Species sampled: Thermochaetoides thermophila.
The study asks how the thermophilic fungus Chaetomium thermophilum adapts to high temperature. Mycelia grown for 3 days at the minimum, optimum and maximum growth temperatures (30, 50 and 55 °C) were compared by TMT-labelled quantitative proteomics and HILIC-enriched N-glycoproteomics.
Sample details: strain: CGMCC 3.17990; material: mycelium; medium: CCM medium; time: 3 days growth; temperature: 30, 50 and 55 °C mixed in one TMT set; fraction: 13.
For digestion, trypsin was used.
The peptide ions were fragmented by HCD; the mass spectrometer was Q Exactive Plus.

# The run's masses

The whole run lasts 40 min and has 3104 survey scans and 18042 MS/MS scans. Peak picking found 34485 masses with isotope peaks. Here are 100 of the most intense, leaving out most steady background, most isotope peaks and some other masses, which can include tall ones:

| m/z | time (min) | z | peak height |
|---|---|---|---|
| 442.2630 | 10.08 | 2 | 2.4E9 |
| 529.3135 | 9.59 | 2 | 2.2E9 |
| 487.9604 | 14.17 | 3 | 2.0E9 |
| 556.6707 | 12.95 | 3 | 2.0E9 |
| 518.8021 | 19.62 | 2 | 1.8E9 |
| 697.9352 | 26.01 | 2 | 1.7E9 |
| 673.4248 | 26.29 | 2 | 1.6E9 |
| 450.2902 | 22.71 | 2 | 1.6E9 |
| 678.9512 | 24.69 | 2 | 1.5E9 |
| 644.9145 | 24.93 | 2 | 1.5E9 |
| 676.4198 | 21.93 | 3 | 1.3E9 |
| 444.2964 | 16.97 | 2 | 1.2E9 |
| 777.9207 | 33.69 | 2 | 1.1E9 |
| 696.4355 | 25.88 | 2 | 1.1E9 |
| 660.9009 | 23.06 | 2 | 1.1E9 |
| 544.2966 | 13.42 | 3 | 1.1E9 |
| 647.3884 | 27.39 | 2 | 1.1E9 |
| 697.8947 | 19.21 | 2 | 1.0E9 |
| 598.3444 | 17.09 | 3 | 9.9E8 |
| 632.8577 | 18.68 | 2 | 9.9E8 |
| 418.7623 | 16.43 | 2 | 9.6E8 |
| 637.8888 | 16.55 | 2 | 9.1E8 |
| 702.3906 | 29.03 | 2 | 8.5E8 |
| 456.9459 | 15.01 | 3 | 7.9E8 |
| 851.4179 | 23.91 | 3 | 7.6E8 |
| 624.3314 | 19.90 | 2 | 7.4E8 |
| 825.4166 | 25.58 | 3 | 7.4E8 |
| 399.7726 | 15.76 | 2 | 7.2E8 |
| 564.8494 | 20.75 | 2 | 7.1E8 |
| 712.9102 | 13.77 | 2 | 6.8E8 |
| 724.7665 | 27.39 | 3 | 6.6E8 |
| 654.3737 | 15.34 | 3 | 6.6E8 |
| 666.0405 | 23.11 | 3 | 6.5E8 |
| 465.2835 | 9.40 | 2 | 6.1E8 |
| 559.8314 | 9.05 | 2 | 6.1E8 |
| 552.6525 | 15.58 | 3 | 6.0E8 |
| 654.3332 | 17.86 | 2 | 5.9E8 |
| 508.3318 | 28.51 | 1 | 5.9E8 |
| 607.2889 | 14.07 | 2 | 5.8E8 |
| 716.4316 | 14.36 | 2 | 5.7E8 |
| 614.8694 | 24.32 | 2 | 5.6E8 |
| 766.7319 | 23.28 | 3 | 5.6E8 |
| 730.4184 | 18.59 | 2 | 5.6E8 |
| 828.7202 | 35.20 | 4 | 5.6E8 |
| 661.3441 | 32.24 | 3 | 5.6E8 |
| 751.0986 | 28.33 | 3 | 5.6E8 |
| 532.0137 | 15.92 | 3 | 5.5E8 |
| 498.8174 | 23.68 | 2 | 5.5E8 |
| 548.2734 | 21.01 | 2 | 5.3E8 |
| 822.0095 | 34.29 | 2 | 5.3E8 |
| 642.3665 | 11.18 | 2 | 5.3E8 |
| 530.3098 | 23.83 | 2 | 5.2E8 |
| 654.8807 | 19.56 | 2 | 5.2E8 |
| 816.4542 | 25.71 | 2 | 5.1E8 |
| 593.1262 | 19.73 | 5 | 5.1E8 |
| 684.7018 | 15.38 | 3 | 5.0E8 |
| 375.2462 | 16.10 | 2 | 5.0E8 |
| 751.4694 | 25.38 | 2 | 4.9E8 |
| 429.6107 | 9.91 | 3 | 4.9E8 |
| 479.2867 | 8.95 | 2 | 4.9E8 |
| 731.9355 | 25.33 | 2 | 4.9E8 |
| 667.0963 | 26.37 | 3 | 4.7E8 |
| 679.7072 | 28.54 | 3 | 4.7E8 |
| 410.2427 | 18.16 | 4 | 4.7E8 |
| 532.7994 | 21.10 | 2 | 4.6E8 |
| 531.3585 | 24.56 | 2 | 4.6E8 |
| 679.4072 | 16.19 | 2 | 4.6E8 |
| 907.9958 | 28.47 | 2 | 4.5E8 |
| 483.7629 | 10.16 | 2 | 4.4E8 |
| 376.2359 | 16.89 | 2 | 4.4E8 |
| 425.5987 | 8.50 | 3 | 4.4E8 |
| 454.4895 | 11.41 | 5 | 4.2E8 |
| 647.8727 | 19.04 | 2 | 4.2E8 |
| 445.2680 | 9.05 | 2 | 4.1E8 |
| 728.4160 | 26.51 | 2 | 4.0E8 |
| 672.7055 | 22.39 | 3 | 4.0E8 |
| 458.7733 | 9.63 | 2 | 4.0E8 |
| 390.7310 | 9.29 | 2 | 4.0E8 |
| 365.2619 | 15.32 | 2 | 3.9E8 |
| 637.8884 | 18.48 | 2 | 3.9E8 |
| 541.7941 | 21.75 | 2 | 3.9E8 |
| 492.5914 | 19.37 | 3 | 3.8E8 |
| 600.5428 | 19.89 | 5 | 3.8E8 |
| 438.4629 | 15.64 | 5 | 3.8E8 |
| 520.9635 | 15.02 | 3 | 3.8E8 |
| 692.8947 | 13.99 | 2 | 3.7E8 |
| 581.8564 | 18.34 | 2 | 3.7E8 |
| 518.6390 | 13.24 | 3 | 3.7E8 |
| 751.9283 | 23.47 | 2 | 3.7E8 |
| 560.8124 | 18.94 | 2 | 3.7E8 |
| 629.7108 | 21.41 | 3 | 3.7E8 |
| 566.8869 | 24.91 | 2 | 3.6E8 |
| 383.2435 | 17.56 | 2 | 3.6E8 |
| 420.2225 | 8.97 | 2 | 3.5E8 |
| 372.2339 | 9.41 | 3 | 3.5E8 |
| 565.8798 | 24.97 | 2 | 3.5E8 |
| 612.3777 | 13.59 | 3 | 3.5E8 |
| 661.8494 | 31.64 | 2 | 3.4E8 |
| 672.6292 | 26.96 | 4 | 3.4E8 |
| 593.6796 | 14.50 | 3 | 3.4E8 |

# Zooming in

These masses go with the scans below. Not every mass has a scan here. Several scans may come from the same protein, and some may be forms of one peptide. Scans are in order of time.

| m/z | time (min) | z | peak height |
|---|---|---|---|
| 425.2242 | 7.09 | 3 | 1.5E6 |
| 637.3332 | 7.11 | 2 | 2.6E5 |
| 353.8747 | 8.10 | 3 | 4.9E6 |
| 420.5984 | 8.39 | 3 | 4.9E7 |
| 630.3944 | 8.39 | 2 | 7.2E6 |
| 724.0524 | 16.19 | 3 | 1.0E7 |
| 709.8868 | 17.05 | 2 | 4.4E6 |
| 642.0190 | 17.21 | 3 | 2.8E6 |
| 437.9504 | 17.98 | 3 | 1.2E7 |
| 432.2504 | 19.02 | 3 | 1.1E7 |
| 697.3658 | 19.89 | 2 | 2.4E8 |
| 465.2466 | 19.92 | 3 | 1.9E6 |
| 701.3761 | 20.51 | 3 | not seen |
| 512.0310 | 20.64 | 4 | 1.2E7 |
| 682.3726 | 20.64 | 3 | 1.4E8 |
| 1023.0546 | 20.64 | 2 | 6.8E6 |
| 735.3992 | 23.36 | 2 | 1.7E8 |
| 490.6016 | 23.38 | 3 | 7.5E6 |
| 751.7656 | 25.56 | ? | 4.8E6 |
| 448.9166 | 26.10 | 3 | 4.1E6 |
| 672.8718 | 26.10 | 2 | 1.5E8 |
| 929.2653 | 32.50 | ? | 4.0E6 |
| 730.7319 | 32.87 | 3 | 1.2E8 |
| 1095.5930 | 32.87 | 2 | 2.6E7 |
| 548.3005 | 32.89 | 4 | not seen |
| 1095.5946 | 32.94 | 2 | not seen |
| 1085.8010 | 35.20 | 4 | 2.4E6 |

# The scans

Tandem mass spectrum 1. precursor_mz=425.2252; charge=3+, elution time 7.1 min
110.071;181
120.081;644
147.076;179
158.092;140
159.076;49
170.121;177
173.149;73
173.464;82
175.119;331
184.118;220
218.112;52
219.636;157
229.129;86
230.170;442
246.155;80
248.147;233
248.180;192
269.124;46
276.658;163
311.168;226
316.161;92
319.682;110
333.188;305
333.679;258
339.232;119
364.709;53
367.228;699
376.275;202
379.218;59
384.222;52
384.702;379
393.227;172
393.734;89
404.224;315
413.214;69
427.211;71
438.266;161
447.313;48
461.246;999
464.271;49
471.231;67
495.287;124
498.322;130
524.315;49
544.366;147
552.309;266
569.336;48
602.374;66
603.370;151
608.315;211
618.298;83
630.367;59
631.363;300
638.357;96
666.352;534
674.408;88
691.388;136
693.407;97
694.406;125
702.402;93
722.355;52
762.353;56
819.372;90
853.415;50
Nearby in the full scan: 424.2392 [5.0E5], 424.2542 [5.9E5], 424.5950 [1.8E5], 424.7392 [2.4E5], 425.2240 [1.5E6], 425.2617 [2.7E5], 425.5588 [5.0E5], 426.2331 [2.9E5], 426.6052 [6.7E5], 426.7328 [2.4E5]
Annotation: 175.12 -> y1 +R, 246.16 -> y2 +A, 333.19 -> y3 +S, 404.22 -> y4 +A, 461.25 -> y5 +G, 608.32 -> y6 +F, 722.36 -> y7 +N, 367.23 -> b1 +(tmt)-H, 184.12 -> b1++, 438.27 -> b2 +A, 219.64 -> b2++, 495.29 -> b3 +G, 248.15 -> b3++, 552.31 -> b4 +G, 276.66 -> b4++, 666.35 -> b5 +N, 333.68 -> b5++, 158.09 -> y1-NH3, 229.13 -> y2-NH3, 316.16 -> y3-NH3, 762.35 -> y8-NH3, 819.37 -> y9-NH3, 853.42 -> b7-NH3, 427.21 -> b7-NH3++, 339.23 -> a1, 524.32 -> a4, 638.36 -> a5, 159.08 -> internal-AS, 110.07 -> immonium H, 120.08 -> immonium F, 230.17 -> tag ion
Assignment: (tmt)-HAGGNFGASAR
Estimated probability: 0.99
Source protein: LysM domain-containing protein (CTHT_0025200, G0S5W8, Chaetomium thermophilum)

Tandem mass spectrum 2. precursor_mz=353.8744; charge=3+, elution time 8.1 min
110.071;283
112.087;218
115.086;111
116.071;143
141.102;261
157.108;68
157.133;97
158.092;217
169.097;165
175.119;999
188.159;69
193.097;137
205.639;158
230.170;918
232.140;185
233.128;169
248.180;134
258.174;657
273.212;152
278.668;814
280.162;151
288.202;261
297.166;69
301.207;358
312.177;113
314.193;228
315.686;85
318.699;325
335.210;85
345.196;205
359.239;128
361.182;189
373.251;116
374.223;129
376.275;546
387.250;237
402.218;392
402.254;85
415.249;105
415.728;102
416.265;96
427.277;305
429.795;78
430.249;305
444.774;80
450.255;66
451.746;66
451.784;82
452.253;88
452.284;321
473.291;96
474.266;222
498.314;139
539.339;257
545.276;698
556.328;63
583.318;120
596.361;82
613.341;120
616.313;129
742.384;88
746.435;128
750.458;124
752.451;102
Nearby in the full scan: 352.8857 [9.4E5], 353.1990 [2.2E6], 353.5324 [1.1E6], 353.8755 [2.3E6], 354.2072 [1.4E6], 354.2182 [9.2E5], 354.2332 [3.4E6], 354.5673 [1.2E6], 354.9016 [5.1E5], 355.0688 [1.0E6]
Annotation: 175.12 -> y1 +R, 258.17 -> y4++ +ALR, 315.69 -> y5++ +D, 301.21 -> b1 +(tmt)-A, 430.25 -> b2 +E, 545.28 -> b3 +D, 616.31 -> b4 +A, 157.11 -> y1-H2O, 158.09 -> y1-NH3, 314.19 -> y2-NH3, 427.28 -> y3-NH3, 498.31 -> y4-NH3, 613.34 -> y5-NH3, 742.38 -> y6-NH3, 273.21 -> a1, 402.25 -> a2, 112.09 -> immonium R-NH3, 230.17 -> tag ion
Assignment: (tmt)-AEDALRR
Estimated probability: 0.99
Source protein: threonine--tRNA ligase (CTHT_0060580, G0SF27, Chaetomium thermophilum)

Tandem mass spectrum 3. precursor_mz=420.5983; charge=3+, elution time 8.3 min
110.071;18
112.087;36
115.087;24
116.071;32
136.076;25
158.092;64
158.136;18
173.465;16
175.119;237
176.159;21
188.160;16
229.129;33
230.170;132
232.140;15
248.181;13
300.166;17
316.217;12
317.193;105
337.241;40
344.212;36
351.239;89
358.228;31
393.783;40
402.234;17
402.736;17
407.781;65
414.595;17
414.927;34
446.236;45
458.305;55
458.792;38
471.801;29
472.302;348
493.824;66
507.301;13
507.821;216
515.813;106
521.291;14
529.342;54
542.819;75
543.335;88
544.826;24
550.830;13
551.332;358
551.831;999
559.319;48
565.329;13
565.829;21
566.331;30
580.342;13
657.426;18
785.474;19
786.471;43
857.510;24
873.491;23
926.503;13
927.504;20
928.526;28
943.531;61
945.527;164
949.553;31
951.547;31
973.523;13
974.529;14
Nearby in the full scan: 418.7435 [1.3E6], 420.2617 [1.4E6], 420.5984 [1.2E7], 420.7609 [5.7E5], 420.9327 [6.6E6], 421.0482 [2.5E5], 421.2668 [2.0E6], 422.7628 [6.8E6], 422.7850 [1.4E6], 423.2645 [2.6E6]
Annotation: 175.12 -> y1 +R, 317.19 -> y3 +AA, 446.24 -> y4 +E, 559.32 -> y5 +I, 458.79 -> y6++ +K(tmt), 344.21 -> b1 +(tmt)-N, 351.24 -> b2++ +K(tmt), 407.78 -> b3++ +I, 472.30 -> b4++ +E, 507.82 -> b5++ +A, 543.34 -> b6++ +A, 158.09 -> y1-NH3, 229.13 -> y2-NH3, 300.17 -> y3-NH3, 316.22 -> a1, 414.60 -> precursor-H2O+++, 414.93 -> precursor-NH3+++, 112.09 -> immonium R-NH3, 230.17 -> tag ion
Assignment: (tmt)-NK(tmt)IEAAR
Estimated probability: 0.99
Source protein: Putative heat shock protein (CTHT_0055270, G0SBY8, Chaetomium thermophilum)

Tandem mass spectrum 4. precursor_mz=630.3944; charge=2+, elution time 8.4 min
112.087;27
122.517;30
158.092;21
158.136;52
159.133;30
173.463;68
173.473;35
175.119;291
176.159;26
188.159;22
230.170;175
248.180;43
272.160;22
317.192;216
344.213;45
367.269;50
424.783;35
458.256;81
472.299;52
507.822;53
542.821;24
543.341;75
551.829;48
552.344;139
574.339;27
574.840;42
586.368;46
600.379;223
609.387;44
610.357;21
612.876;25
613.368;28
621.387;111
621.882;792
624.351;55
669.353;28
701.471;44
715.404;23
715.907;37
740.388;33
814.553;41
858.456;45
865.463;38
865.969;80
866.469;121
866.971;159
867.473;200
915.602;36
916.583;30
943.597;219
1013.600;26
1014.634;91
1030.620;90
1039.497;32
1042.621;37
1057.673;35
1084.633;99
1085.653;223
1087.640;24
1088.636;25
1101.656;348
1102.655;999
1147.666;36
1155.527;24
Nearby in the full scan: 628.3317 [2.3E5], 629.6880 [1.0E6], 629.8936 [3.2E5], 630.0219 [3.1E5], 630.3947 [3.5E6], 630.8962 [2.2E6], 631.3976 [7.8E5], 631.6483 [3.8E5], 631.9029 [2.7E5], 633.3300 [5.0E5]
The same neutral mass as scan 3, at another charge and at about the same time. Shared peaks include scan 3's b1, b4++, b5++, b6++, y1 and y3.
Annotation: 175.12 -> y1 +R, 317.19 -> y3 +AA, 916.58 -> y6 +K(tmt)IE, 344.21 -> b1 +(tmt)-N, 701.47 -> b2 +K(tmt), 814.55 -> b3 +I, 943.60 -> b4 +E, 472.30 -> b4++, 1014.63 -> b5 +A, 507.82 -> b5++, 543.34 -> b6++ +A, 158.09 -> y1-NH3, 915.60 -> a4, 621.39 -> precursor-H2O++, 621.88 -> precursor-NH3++, 112.09 -> immonium R-NH3, 230.17 -> tag ion
Assignment: (tmt)-NK(tmt)IEAAR
Estimated probability: 0.98
Source protein: Putative heat shock protein (CTHT_0055270, G0SBY8, Chaetomium thermophilum)

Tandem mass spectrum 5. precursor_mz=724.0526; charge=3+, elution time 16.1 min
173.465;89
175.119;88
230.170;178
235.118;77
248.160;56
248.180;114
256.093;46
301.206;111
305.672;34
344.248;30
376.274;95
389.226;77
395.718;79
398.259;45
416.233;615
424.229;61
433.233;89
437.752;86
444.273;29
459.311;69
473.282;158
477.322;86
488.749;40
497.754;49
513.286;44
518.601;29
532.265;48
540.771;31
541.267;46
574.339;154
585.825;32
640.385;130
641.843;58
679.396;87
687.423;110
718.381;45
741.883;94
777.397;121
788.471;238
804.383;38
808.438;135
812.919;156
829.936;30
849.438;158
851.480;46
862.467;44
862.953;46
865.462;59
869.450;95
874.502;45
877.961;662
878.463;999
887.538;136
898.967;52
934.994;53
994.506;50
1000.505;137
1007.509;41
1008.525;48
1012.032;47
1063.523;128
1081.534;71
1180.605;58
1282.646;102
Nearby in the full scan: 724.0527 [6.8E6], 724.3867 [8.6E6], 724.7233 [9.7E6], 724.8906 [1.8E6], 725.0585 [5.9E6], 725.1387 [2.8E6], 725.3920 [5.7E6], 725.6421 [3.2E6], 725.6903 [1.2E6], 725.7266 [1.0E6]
Annotation: 175.12 -> y1 +R, 473.28 -> y4 +VAQ, 804.38 -> y7 +SED, 1000.51 -> y9 +PV, 877.96 -> y15++, 301.21 -> b1 +(tmt)-A, 416.23 -> b2 +D, 513.29 -> b3 +P, 851.48 -> b6 +PIQ, 585.83 -> b8++ +YR, 849.44 -> b13++, 898.97 -> b14++ +V, 869.45 -> y15-NH3++, 718.38 -> precursor-NH3+++, 230.17 -> tag ion, 878.46 -> y15++ iso1
Assignment: (tmt)-ADPPIQYRPVSEDVAQR
Estimated probability: 0.99
Source protein: SAP domain-containing protein (CTHT_0034470, G0S6C9, Chaetomium thermophilum)

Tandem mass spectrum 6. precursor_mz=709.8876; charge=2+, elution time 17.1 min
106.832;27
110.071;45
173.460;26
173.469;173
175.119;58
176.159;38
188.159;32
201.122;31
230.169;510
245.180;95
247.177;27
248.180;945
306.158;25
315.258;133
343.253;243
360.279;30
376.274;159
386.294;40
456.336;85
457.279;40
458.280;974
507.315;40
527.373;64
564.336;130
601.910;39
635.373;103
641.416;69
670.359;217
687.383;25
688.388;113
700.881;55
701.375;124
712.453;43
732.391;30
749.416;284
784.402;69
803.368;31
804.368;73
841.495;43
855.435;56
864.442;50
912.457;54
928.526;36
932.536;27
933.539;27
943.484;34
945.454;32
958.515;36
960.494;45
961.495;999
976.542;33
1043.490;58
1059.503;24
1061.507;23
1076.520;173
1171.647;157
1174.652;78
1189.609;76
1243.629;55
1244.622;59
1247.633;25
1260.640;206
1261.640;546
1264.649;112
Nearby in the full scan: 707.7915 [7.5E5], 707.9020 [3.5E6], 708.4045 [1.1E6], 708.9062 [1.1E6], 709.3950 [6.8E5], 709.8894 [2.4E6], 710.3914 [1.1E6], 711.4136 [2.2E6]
Annotation: 376.27 -> y1 +K(tmt), 507.32 -> y2 +M, 564.34 -> y3 +G, 635.37 -> y4 +A, 749.42 -> y5 +N, 864.44 -> y6 +N(deam), 961.50 -> y7 +P, 1076.52 -> y8 +D, 343.25 -> b1 +(tmt)-L, 458.28 -> b2 +D, 670.36 -> b4 +PN(deam), 784.40 -> b5 +N, 855.44 -> b6 +A, 912.46 -> b7 +G, 1043.49 -> b8 +M, 732.39 -> y5-NH3, 1059.50 -> y8-NH3, 315.26 -> a1, 700.88 -> precursor-H2O++, 701.38 -> precursor-NH3++, 230.17 -> tag ion
Assignment: (tmt)-LDPN(deam)NAGMK(tmt)
Estimated probability: 0.99
Source protein: Putative heat shock protein (CTHT_0055270, G0SBY8, Chaetomium thermophilum)

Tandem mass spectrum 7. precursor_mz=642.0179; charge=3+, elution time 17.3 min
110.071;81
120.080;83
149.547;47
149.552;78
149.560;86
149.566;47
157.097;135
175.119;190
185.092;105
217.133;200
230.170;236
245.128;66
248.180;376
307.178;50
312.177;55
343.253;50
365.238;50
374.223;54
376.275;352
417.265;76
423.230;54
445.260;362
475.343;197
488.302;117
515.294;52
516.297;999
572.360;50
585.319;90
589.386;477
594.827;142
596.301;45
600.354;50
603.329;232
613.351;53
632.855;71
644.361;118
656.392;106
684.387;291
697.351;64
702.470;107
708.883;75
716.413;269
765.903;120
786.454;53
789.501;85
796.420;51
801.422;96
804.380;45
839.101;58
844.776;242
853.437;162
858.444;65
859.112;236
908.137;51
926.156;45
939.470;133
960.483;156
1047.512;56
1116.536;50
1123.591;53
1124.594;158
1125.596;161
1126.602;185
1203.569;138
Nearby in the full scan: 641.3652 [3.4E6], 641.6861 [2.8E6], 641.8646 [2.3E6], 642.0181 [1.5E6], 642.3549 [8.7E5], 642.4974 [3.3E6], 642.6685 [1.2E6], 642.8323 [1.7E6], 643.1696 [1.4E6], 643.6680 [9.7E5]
Annotation: 376.28 -> y1 +K(tmt), 475.34 -> y2 +V, 589.39 -> y3 +N, 702.47 -> y4 +I, 789.50 -> y5 +S, 445.26 -> b2 +(tmt)-SQ, 516.30 -> b3 +A, 603.33 -> b4 +S, 716.41 -> b5 +L, 960.48 -> b7 +ED, 1047.51 -> b8 +S, 572.36 -> y3-NH3, 585.32 -> b4-H2O, 1116.54 -> b9-H2O, 1203.57 -> b10-H2O, 417.27 -> a2, 488.30 -> a3, 230.17 -> tag ion
Assignment: (tmt)-SQASLEDSSSINVK(tmt) isolated at M+1
Estimated probability: 0.99
Source protein: non-specific serine/threonine protein kinase (CTHT_0007310, G0RYN4, Chaetomium thermophilum)

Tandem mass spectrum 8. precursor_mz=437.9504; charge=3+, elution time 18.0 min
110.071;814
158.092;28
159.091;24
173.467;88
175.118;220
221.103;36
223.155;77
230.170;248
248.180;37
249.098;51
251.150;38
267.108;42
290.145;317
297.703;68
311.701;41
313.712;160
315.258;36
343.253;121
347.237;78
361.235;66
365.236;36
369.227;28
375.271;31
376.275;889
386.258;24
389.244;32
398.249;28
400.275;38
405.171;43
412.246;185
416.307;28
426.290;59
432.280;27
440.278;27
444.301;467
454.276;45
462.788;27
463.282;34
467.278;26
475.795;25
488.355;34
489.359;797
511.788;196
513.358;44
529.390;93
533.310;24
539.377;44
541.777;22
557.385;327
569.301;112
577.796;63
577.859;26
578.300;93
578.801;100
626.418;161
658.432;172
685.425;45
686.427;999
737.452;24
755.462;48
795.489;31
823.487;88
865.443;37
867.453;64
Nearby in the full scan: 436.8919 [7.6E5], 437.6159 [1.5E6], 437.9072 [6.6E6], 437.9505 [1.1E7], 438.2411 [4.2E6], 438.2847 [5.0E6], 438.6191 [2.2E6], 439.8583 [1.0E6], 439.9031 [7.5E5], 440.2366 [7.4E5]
Annotation: 376.28 -> y1 +K(tmt), 489.36 -> y2 +I, 626.42 -> y3 +H, 313.71 -> y3++, 755.46 -> y4 +E, 343.25 -> b1 +(tmt)-L, 444.30 -> b2 +T, 557.39 -> b3 +I, 686.43 -> b4 +E, 823.49 -> b5 +H, 412.25 -> b5++, 737.45 -> y4-H2O, 369.23 -> y4-H2O++, 426.29 -> b2-H2O, 539.38 -> b3-H2O, 315.26 -> a1, 416.31 -> a2, 529.39 -> a3, 658.43 -> a4, 795.49 -> a5, 432.28 -> precursor-NH3+++, 223.16 -> internal-HI-CO, 249.10 -> internal-EH-H2O, 251.15 -> internal-HI, 267.11 -> internal-EH, 110.07 -> immonium H, 230.17 -> tag ion
Assignment: (tmt)-LTIEHIK(tmt)
Estimated probability: 0.99
Source protein: non-specific serine/threonine protein kinase (CTHT_0007310, G0RYN4, Chaetomium thermophilum)

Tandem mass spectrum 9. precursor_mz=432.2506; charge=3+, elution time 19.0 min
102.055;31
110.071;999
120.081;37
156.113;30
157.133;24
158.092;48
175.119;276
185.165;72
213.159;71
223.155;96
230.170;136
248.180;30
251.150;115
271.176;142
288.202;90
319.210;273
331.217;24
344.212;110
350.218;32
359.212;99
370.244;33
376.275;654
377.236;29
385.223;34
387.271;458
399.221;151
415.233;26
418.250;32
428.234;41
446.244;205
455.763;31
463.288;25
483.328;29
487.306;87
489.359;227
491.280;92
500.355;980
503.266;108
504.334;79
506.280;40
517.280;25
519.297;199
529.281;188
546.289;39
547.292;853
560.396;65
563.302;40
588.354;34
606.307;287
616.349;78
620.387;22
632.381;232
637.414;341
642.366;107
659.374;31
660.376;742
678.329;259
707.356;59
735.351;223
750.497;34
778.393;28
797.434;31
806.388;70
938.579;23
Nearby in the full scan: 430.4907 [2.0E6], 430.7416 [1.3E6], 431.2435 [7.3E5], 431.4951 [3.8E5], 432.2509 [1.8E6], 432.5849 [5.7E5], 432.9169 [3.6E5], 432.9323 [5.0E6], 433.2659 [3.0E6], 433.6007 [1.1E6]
Annotation: 376.28 -> y1 +K(tmt), 489.36 -> y2 +I, 560.40 -> y3 +A, 344.21 -> b1 +(tmt)-N, 491.28 -> b2 +F, 606.31 -> b3 +D, 735.35 -> b4 +E, 806.39 -> b5 +A, 463.29 -> a2, 707.36 -> a4, 778.39 -> a5, 102.06 -> immonium E, 120.08 -> immonium F, 230.17 -> tag ion
Assignment: (tmt)-NFDEAIK(tmt)
Estimated probability: 0.99
Source protein: Putative heat shock protein (CTHT_0055270, G0SBY8, Chaetomium thermophilum)

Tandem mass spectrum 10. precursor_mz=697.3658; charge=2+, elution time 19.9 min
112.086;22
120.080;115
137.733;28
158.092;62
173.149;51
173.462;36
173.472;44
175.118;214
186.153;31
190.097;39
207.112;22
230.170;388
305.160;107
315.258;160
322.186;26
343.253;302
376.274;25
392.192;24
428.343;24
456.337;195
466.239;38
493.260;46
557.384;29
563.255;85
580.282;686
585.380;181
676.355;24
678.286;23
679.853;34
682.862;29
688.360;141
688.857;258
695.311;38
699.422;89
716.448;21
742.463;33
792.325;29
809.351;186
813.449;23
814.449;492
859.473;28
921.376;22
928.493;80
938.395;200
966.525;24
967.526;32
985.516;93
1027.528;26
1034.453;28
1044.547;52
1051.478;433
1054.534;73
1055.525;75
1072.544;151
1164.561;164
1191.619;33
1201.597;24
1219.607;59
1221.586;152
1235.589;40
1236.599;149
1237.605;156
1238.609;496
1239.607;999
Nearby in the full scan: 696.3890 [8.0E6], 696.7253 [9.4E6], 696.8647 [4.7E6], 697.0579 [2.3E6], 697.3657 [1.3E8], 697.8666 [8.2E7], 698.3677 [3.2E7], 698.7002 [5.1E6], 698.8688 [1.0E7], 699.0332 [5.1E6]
Annotation: 175.12 -> y1 +R, 322.19 -> y2 +F, 466.24 -> y4 +GS, 580.28 -> y5 +N, 695.31 -> y6 +D, 809.35 -> y7 +N, 938.40 -> y8 +E, 1051.48 -> y9 +L, 343.25 -> b1 +(tmt)-L, 456.34 -> b2 +L, 585.38 -> b3 +E, 699.42 -> b4 +N, 814.45 -> b5 +D, 928.49 -> b6 +N, 985.52 -> b7 +G, 1072.54 -> b8 +S, 1219.61 -> b9 +F, 158.09 -> y1-NH3, 305.16 -> y2-NH3, 392.19 -> y3-NH3, 563.26 -> y5-NH3, 678.29 -> y6-NH3, 792.33 -> y7-NH3, 1034.45 -> y9-NH3, 1054.53 -> b8-H2O, 1055.53 -> b8-NH3, 1201.60 -> b9-H2O, 315.26 -> a1, 428.34 -> a2, 557.38 -> a3, 1044.55 -> a8, 1191.62 -> a9, 688.36 -> precursor-H2O++, 688.86 -> precursor-NH3++, 112.09 -> immonium R-NH3, 120.08 -> immonium F, 230.17 -> tag ion
Assignment: (tmt)-LLENDNGSFR
Estimated probability: 0.99
Source protein: LysM domain-containing protein (CTHT_0025200, G0S5W8, Chaetomium thermophilum)

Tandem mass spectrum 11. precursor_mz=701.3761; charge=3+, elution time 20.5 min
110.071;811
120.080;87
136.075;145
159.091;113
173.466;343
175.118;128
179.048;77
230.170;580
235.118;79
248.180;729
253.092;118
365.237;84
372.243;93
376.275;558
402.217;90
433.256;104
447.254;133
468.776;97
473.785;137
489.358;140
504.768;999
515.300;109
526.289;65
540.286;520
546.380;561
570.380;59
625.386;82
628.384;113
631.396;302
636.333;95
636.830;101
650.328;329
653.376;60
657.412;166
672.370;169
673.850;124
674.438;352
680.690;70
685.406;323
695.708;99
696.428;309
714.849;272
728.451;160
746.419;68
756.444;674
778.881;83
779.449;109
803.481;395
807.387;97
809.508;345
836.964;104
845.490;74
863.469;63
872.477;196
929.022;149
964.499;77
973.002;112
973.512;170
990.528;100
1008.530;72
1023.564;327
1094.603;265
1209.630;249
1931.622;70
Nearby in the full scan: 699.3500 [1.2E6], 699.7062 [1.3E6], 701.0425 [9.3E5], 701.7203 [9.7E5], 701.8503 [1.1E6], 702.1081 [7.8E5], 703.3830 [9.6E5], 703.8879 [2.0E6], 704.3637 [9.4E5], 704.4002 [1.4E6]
Annotation: none made
Assignment: no peptide assigned

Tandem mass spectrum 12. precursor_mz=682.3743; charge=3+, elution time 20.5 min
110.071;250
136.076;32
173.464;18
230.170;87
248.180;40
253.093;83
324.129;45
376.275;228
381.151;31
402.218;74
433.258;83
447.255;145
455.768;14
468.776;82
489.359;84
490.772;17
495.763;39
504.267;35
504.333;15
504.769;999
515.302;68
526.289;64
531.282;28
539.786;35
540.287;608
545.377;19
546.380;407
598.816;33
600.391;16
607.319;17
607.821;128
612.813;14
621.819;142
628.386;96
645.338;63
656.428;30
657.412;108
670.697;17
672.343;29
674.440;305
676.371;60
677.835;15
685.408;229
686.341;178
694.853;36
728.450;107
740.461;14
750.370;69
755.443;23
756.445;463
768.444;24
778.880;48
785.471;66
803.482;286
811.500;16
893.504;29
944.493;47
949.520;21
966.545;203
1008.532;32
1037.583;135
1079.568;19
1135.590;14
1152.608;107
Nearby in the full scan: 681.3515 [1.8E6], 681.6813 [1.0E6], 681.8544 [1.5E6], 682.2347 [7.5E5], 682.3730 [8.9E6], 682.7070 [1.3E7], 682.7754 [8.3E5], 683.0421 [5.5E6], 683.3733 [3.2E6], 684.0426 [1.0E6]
Annotation: 376.28 -> y1 +K(tmt), 489.36 -> y2 +L, 546.38 -> y3 +G, 674.44 -> y4 +Q, 803.48 -> y5 +E, 966.55 -> y6 +Y, 1037.58 -> y7 +A, 1152.61 -> y8 +D, 645.34 -> y9++ +H, 402.22 -> b2 +(tmt)-GD, 515.30 -> b3 +L, 628.39 -> b4 +L, 685.41 -> b5 +G, 756.45 -> b6 +A, 893.50 -> b7 +H, 447.26 -> b7++, 1008.53 -> b8 +D, 504.77 -> b8++, 1079.57 -> b9 +A, 540.29 -> b9++, 621.82 -> b10++ +Y, 686.34 -> b11++ +E, 750.37 -> b12++ +Q, 778.88 -> b13++ +G, 656.43 -> y4-H2O, 657.41 -> y4-NH3, 785.47 -> y5-H2O, 949.52 -> y6-NH3, 1135.59 -> y8-NH3, 672.34 -> y10-NH3++, 495.76 -> b8-H2O++, 531.28 -> b9-H2O++, 612.81 -> b10-H2O++, 600.39 -> a4, 728.45 -> a6, 676.37 -> precursor-H2O+++, 253.09 -> internal-HD, 324.13 -> internal-AHD, 381.15 -> internal-GAHD, 110.07 -> immonium H, 136.08 -> immonium Y, 230.17 -> tag ion
Assignment: (tmt)-GDLLGAHDAYEQGLK(tmt)
Estimated probability: 0.99
Source protein: Putative heat shock protein (CTHT_0055270, G0SBY8, Chaetomium thermophilum)

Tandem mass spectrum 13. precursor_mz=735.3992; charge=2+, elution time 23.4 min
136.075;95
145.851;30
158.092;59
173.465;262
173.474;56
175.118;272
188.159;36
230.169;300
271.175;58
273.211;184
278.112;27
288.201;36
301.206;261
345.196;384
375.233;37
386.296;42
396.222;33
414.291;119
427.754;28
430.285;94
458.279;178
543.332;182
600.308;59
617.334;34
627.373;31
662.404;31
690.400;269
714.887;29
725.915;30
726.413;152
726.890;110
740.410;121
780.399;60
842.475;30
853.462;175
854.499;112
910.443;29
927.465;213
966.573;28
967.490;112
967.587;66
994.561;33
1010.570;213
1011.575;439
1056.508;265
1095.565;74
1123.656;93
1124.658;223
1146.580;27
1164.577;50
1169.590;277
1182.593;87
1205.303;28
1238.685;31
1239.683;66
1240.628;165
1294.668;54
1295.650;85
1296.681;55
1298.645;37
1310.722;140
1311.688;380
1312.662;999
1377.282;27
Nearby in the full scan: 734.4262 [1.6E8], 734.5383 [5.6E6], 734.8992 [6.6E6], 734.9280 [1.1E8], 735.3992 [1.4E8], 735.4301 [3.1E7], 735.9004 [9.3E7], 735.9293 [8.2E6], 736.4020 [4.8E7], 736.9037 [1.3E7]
Annotation: 175.12 -> y1 +R, 288.20 -> y2 +L, 375.23 -> y3 +S, 617.33 -> y5 +NQ, 780.40 -> y6 +Y, 927.47 -> y7 +F, 1056.51 -> y8 +E, 1169.59 -> y9 +I, 301.21 -> b1 +(tmt)-A, 414.29 -> b2 +I, 543.33 -> b3 +E, 690.40 -> b4 +F, 853.46 -> b5 +Y, 1095.57 -> b7 +NQ, 1182.59 -> b8 +S, 158.09 -> y1-NH3, 271.18 -> y2-NH3, 600.31 -> y5-NH3, 910.44 -> y7-NH3, 1164.58 -> b8-H2O, 273.21 -> a1, 386.30 -> a2, 662.40 -> a4, 726.89 -> precursor-NH3++, 136.08 -> immonium Y, 230.17 -> tag ion
Assignment: (tmt)-AIEFYNQSLR
Estimated probability: 0.99
Source protein: Putative heat shock protein (CTHT_0055270, G0SBY8, Chaetomium thermophilum)
Further peaks fit a co-eluting peptide: (tmt)-DLPANLLQAQR, 2+, precursor 734.43. Ions: 458.28 -> b2, 740.41 -> b5, 966.57 -> b7, 1010.57 -> y9, 1123.66 -> y10

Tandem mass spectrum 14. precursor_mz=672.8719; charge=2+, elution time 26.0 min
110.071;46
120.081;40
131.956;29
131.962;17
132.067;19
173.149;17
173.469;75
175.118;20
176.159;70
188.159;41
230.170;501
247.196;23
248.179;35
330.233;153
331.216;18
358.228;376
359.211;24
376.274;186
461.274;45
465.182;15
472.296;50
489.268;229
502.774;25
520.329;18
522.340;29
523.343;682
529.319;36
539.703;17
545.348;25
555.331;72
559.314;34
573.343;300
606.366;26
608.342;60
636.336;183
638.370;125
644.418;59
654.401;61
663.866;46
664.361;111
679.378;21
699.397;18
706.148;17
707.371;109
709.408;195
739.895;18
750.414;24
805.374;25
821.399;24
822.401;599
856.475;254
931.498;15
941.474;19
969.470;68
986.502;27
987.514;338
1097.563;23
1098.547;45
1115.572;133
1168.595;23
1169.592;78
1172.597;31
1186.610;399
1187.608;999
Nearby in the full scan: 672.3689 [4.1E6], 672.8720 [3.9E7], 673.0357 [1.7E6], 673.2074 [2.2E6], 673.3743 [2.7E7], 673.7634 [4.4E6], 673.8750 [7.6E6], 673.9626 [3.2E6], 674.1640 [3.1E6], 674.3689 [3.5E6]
Annotation: 376.27 -> y1 +K(tmt), 523.34 -> y2 +F, 638.37 -> y3 +D, 709.41 -> y4 +A, 856.48 -> y5 +F, 987.51 -> y6 +M, 358.23 -> b1 +(tmt)-Q, 489.27 -> b2 +M, 636.34 -> b3 +F, 707.37 -> b4 +A, 822.40 -> b5 +D, 969.47 -> b6 +F, 805.37 -> b5-NH3, 330.23 -> a1, 461.27 -> a2, 608.34 -> a3, 679.38 -> a4, 941.47 -> a6, 663.87 -> precursor-H2O++, 664.36 -> precursor-NH3++, 465.18 -> internal-MFAD, 120.08 -> immonium F, 230.17 -> tag ion
Assignment: (tmt)-QMFADFK(tmt)
Estimated probability: 0.99
Source protein: Putative heat shock protein (CTHT_0055270, G0SBY8, Chaetomium thermophilum)

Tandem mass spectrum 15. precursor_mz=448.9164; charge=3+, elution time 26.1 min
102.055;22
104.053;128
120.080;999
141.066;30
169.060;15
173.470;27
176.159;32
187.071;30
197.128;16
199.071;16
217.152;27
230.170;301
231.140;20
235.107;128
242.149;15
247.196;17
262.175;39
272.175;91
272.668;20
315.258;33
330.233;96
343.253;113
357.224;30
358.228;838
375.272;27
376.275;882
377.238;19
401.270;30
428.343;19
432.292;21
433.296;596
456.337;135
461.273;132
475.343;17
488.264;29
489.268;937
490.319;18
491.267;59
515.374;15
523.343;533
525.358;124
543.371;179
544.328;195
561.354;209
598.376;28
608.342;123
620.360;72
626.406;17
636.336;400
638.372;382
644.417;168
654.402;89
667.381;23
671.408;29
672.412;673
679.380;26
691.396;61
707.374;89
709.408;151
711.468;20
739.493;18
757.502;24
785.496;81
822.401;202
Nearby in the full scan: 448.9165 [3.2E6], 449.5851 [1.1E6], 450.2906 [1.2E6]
Same neutral mass as scan 14, at another charge and at about the same time. Recurring here: scan 14's b2, b3, b4, b5, y1, y2, y3 and y4.
Annotation: 376.28 -> y1 +K(tmt), 523.34 -> y2 +F, 262.18 -> y2++, 638.37 -> y3 +D, 709.41 -> y4 +A, 358.23 -> b1 +(tmt)-Q, 489.27 -> b2 +M, 636.34 -> b3 +F, 707.37 -> b4 +A, 822.40 -> b5 +D, 620.36 -> y3-H2O, 691.40 -> y4-H2O, 330.23 -> a1, 461.27 -> a2, 608.34 -> a3, 679.38 -> a4, 187.07 -> internal-AD, 104.05 -> immonium M, 120.08 -> immonium F, 230.17 -> tag ion
Assignment: (tmt)-QMFADFK(tmt)
Estimated probability: 0.99
Source protein: Putative heat shock protein (CTHT_0055270, G0SBY8, Chaetomium thermophilum)
Further peaks fit a co-eluting peptide: (tmt)-LLSELQGK(tmt), 3+, precursor 449.29. Ions: 433.30 -> y2, 456.34 -> b2, 543.37 -> b3, 561.35 -> y3, 672.41 -> b4, 785.50 -> b5

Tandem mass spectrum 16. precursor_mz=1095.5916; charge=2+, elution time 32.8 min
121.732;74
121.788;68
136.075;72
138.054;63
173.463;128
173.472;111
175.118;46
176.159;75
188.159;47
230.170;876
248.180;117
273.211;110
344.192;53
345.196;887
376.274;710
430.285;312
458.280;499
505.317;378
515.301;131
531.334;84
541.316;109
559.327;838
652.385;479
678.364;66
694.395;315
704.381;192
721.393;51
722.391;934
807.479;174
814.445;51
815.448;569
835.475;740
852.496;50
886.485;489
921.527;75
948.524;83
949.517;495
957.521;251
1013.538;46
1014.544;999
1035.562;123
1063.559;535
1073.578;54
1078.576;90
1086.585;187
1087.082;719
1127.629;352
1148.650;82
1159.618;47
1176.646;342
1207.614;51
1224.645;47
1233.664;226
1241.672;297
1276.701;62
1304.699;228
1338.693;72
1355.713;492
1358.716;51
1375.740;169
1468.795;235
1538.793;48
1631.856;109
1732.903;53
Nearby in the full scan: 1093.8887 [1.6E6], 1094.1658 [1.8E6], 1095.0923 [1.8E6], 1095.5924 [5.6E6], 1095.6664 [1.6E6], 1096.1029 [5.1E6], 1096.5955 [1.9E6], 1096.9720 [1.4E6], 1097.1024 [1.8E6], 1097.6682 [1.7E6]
Annotation: 376.27 -> y1 +K(tmt), 505.32 -> y2 +E, 652.39 -> y3 +F, 815.45 -> y4 +Y, 886.49 -> y5 +A, 957.52 -> y6 +A, 1014.54 -> y7 +G, 1127.63 -> y8 +L, 1241.67 -> y9 +N, 1355.71 -> y10 +N, 678.36 -> y10++, 1468.80 -> y11 +L, 1631.86 -> y12 +Y, 1732.90 -> y13 +T, 345.20 -> b1 +(tmt)-D, 458.28 -> b2 +I, 559.33 -> b3 +T, 722.39 -> b4 +Y, 835.48 -> b5 +L, 949.52 -> b6 +N, 1063.56 -> b7 +N, 1176.65 -> b8 +L, 1233.66 -> b9 +G, 1304.70 -> b10 +A, 1375.74 -> b11 +A, 1538.79 -> b12 +Y, 1224.65 -> y9-NH3, 1338.69 -> y10-NH3, 541.32 -> b3-H2O, 704.38 -> b4-H2O, 1159.62 -> b8-NH3, 1358.72 -> b11-NH3, 430.29 -> a2, 531.33 -> a3, 694.40 -> a4, 807.48 -> a5, 921.53 -> a6, 1035.56 -> a7, 1148.65 -> a8, 1276.70 -> a10, 1086.59 -> precursor-H2O++, 1087.08 -> precursor-NH3++, 136.08 -> immonium Y, 230.17 -> tag ion
Assignment: (tmt)-DITYLNNLGAAYFEK(tmt)
Estimated probability: 0.99
Source protein: Putative heat shock protein (CTHT_0055270, G0SBY8, Chaetomium thermophilum)

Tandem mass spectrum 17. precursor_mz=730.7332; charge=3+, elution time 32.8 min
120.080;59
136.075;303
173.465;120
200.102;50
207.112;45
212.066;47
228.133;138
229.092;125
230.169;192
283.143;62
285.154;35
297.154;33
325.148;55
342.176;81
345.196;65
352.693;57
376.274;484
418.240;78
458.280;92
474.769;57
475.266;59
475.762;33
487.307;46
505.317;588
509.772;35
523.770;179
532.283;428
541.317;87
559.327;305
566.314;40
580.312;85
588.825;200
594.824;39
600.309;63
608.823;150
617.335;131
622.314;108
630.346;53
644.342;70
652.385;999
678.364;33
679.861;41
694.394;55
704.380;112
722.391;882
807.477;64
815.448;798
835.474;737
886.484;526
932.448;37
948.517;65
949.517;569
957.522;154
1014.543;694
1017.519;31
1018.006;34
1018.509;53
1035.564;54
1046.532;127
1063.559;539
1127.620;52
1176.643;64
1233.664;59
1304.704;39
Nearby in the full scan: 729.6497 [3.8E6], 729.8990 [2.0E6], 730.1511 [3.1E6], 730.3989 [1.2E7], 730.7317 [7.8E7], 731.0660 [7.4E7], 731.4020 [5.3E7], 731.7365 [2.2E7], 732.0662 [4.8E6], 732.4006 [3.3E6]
Same neutral mass as scan 16, in a different charge state and at about the same time. Shared peaks include scan 16's y2, y3, y4, y5, y6, y7, y8 and y10++.
Annotation: 376.27 -> y1 +K(tmt), 505.32 -> y2 +E, 652.39 -> y3 +F, 815.45 -> y4 +Y, 886.48 -> y5 +A, 957.52 -> y6 +A, 1014.54 -> y7 +G, 1127.62 -> y8 +L, 678.36 -> y10++ +NN, 345.20 -> b1 +(tmt)-D, 458.28 -> b2 +I, 559.33 -> b3 +T, 722.39 -> b4 +Y, 835.47 -> b5 +L, 949.52 -> b6 +N, 1063.56 -> b7 +N, 1176.64 -> b8 +L, 1233.66 -> b9 +G, 1304.70 -> b10 +A, 487.31 -> y2-H2O, 541.32 -> b3-H2O, 704.38 -> b4-H2O, 1046.53 -> b7-NH3, 694.39 -> a4, 807.48 -> a5, 1035.56 -> a7, 200.10 -> internal-GAA, 228.13 -> internal-LN, 229.09 -> internal-NN, 285.15 -> internal-NLG, 342.18 -> internal-LNN, 120.08 -> immonium F, 136.08 -> immonium Y, 230.17 -> tag ion
Assignment: (tmt)-DITYLNNLGAAYFEK(tmt)
Estimated probability: 0.99
Source protein: Putative heat shock protein (CTHT_0055270, G0SBY8, Chaetomium thermophilum)

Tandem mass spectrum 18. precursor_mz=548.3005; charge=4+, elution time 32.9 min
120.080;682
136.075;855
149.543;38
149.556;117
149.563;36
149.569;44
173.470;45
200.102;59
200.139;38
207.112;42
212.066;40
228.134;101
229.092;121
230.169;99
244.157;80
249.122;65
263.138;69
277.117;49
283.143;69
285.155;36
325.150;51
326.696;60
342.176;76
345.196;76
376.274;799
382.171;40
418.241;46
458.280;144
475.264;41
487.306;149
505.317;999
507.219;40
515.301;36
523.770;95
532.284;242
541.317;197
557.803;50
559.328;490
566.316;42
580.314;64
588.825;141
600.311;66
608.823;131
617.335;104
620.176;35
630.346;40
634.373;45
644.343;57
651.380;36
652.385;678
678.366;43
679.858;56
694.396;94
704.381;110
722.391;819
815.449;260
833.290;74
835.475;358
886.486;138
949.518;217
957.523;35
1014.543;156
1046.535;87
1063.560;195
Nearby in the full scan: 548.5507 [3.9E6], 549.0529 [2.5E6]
Same neutral mass as scan 16, at another charge and at about the same time. Recurring here: scan 16's y1, y2, y3, y4, y5, y6, y7 and y10++.
Annotation: 376.27 -> y1 +K(tmt), 505.32 -> y2 +E, 652.39 -> y3 +F, 326.70 -> y3++, 815.45 -> y4 +Y, 886.49 -> y5 +A, 957.52 -> y6 +A, 1014.54 -> y7 +G, 678.37 -> y10++ +NNL, 345.20 -> b1 +(tmt)-D, 458.28 -> b2 +I, 559.33 -> b3 +T, 722.39 -> b4 +Y, 835.48 -> b5 +L, 949.52 -> b6 +N, 1063.56 -> b7 +N, 487.31 -> y2-H2O, 244.16 -> y2-H2O++, 634.37 -> y3-H2O, 541.32 -> b3-H2O, 704.38 -> b4-H2O, 1046.54 -> b7-NH3, 694.40 -> a4, 200.10 -> internal-GAA, 200.14 -> internal-LN-CO, 228.13 -> internal-LN, 229.09 -> internal-NN, 249.12 -> internal-FE-CO, 277.12 -> internal-FE, 285.16 -> internal-NLG, 342.18 -> internal-LNN, 120.08 -> immonium F, 136.08 -> immonium Y, 230.17 -> tag ion
Assignment: (tmt)-DITYLNNLGAAYFEK(tmt)
Estimated probability: 0.99
Source protein: Putative heat shock protein (CTHT_0055270, G0SBY8, Chaetomium thermophilum)

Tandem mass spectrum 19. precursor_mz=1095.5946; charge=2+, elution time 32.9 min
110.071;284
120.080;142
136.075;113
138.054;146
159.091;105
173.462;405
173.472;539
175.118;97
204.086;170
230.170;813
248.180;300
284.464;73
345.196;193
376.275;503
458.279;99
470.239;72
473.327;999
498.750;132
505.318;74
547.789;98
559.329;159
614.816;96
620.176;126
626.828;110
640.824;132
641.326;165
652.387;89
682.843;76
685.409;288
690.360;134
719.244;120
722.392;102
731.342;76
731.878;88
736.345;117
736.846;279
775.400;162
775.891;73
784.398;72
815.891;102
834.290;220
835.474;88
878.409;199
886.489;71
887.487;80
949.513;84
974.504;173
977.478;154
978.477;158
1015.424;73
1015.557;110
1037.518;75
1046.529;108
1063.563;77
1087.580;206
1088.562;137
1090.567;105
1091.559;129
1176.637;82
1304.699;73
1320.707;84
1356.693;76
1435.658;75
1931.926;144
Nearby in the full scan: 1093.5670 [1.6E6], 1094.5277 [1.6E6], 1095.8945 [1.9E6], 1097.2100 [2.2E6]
The same neutral mass as scan 18, at another charge and at about the same time. Recurring here: that scan's b4, b5, b6, b7, y1, y2, y3 and y5.
Annotation: 376.28 -> y1 +K(tmt), 505.32 -> y2 +E, 652.39 -> y3 +F, 886.49 -> y5 +AY, 345.20 -> b1 +(tmt)-D, 458.28 -> b2 +I, 559.33 -> b3 +T, 722.39 -> b4 +Y, 835.47 -> b5 +L, 949.51 -> b6 +N, 1063.56 -> b7 +N, 1176.64 -> b8 +L, 1304.70 -> b10 +GA, 1046.53 -> b7-NH3, 120.08 -> immonium F, 136.08 -> immonium Y, 230.17 -> tag ion, 887.49 -> y5 iso1
Assignment: (tmt)-DITYLNNLGAAYFEK(tmt)
Estimated probability: 0.99
Source protein: Putative heat shock protein (CTHT_0055270, G0SBY8, Chaetomium thermophilum)

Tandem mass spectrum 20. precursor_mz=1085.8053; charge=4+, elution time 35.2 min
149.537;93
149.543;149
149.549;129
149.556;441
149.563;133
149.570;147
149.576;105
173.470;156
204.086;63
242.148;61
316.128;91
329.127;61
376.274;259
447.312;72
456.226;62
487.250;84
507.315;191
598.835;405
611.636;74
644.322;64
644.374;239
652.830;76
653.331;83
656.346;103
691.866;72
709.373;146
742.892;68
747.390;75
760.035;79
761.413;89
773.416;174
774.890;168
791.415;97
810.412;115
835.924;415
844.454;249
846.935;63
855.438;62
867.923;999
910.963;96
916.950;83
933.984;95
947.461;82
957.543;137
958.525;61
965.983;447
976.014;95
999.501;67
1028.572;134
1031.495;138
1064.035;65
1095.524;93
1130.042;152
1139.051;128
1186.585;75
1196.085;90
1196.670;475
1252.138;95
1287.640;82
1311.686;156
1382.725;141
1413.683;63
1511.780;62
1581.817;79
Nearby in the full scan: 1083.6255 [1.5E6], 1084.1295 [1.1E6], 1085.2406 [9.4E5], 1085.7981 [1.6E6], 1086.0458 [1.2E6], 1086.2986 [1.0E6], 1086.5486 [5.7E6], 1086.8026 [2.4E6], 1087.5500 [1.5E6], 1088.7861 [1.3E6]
Annotation: 376.27 -> y1 +K(tmt), 507.32 -> y2 +M, 644.37 -> y3 +H, 773.42 -> y4 +E, 844.45 -> y5 +A, 957.54 -> y6 +L, 1028.57 -> y7 +A, 1196.67 -> y9 +PA, 598.84 -> y9++, 1311.69 -> y10 +D, 656.35 -> y10++, 1382.73 -> y11 +A, 691.87 -> y11++, 1581.82 -> y13 +AQ, 791.42 -> y13++, 855.44 -> y14++ +Q, 976.01 -> y16++ +LQ, 761.41 -> b4, 487.25 -> b6++ +PD, 652.83 -> b9++ +IMS, 709.37 -> b10++ +I, 774.89 -> b11++ +M, 810.41 -> b12++ +A, 867.92 -> b13++ +D, 965.98 -> b15++ +PV, 1031.50 -> b16++ +M, 1095.52 -> b17++ +Q, 1139.05 -> b18++ +S, 1252.14 -> b20++ +IL, 747.39 -> y12-NH3++, 846.94 -> y14-NH3++, 910.96 -> y15-NH3++, 1287.64 -> b9-NH3, 644.32 -> b9-NH3++, 1130.04 -> b18-H2O++, 1186.59 -> b19-H2O++, 242.15 -> internal-LQ, 456.23 -> internal-PVMQ, 653.33 -> b9++ iso1
Assignment: (tmt)-LM(ox)RDPDIMSIMADPVMQSILQQAQADPAALAEHMK(tmt)
Estimated probability: 0.98
Source protein: Putative heat shock protein (CTHT_0055270, G0SBY8, Chaetomium thermophilum)

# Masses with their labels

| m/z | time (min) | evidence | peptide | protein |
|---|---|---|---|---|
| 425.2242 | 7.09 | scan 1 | (tmt)-HAGGNFGASAR | LysM domain-containing protein (G0S5W8) |
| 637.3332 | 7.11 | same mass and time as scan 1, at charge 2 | (tmt)-HAGGNFGASAR | LysM domain-containing protein (G0S5W8) |
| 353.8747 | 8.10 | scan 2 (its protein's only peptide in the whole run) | (tmt)-AEDALRR | threonine--tRNA ligase (G0SF27) (rests on one peptide) |
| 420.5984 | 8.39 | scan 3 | (tmt)-NK(tmt)IEAAR | Putative heat shock protein (G0SBY8) |
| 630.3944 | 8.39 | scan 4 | (tmt)-NK(tmt)IEAAR | Putative heat shock protein (G0SBY8) |
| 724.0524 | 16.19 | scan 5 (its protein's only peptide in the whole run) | (tmt)-ADPPIQYRPVSEDVAQR | SAP domain-containing protein (G0S6C9) (rests on one peptide) |
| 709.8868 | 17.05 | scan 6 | (tmt)-LDPN(deam)NAGMK(tmt) | Putative heat shock protein (G0SBY8) |
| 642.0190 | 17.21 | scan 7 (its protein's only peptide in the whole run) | (tmt)-SQASLEDSSSINVK(tmt) isolated at M+1 | non-specific serine/threonine protein kinase (G0RYN4) (rests on one peptide) |
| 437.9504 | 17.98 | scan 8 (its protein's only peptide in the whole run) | (tmt)-LTIEHIK(tmt) | non-specific serine/threonine protein kinase (G0RYN4) (rests on one peptide) |
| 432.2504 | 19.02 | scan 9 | (tmt)-NFDEAIK(tmt) | Putative heat shock protein (G0SBY8) |
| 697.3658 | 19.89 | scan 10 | (tmt)-LLENDNGSFR | LysM domain-containing protein (G0S5W8) |
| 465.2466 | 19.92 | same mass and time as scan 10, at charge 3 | (tmt)-LLENDNGSFR | LysM domain-containing protein (G0S5W8) |
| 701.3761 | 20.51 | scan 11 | not assigned | - |
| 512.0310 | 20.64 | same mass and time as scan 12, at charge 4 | (tmt)-GDLLGAHDAYEQGLK(tmt) | Putative heat shock protein (G0SBY8) |
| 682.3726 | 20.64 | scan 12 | (tmt)-GDLLGAHDAYEQGLK(tmt) | Putative heat shock protein (G0SBY8) |
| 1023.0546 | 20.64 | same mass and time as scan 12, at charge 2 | (tmt)-GDLLGAHDAYEQGLK(tmt) | Putative heat shock protein (G0SBY8) |
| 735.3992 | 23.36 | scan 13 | (tmt)-AIEFYNQSLR | Putative heat shock protein (G0SBY8) |
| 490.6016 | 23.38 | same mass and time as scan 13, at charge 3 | (tmt)-AIEFYNQSLR | Putative heat shock protein (G0SBY8) |
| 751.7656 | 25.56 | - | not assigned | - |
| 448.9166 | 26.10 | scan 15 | (tmt)-QMFADFK(tmt) | Putative heat shock protein (G0SBY8) |
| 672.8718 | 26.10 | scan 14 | (tmt)-QMFADFK(tmt) | Putative heat shock protein (G0SBY8) |
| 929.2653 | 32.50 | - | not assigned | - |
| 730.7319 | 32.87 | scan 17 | (tmt)-DITYLNNLGAAYFEK(tmt) | Putative heat shock protein (G0SBY8) |
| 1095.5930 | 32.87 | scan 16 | (tmt)-DITYLNNLGAAYFEK(tmt) | Putative heat shock protein (G0SBY8) |
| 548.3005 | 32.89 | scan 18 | (tmt)-DITYLNNLGAAYFEK(tmt) | Putative heat shock protein (G0SBY8) |
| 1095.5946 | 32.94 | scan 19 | (tmt)-DITYLNNLGAAYFEK(tmt) | Putative heat shock protein (G0SBY8) |
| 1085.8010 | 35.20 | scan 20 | (tmt)-LM(ox)RDPDIMSIMADPVMQSILQQAQADPAALAEHMK(tmt) | Putative heat shock protein (G0SBY8) |

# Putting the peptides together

- Scans 1 and 10: 2 peptides of LysM domain-containing protein (CTHT_0025200, G0S5W8, Chaetomium thermophilum). These scans cover residues 193-202 and 274-284 of its 327 residues.
- Scans 3, 4, 6, 9, 12, 13, 14, 15, 16, 17, 18, 19 and 20: 8 peptides of Putative heat shock protein (CTHT_0055270, G0SBY8, Chaetomium thermophilum). These scans cover residues 86-109, 272-278, 289-303, 322-328, 350-359, 376-382 and 528-562 of its 583 residues.
- Scans 7 and 8: 2 peptides of non-specific serine/threonine protein kinase (CTHT_0007310, G0RYN4, Chaetomium thermophilum). These scans cover residues 564-570 and 869-882 of its 899 residues.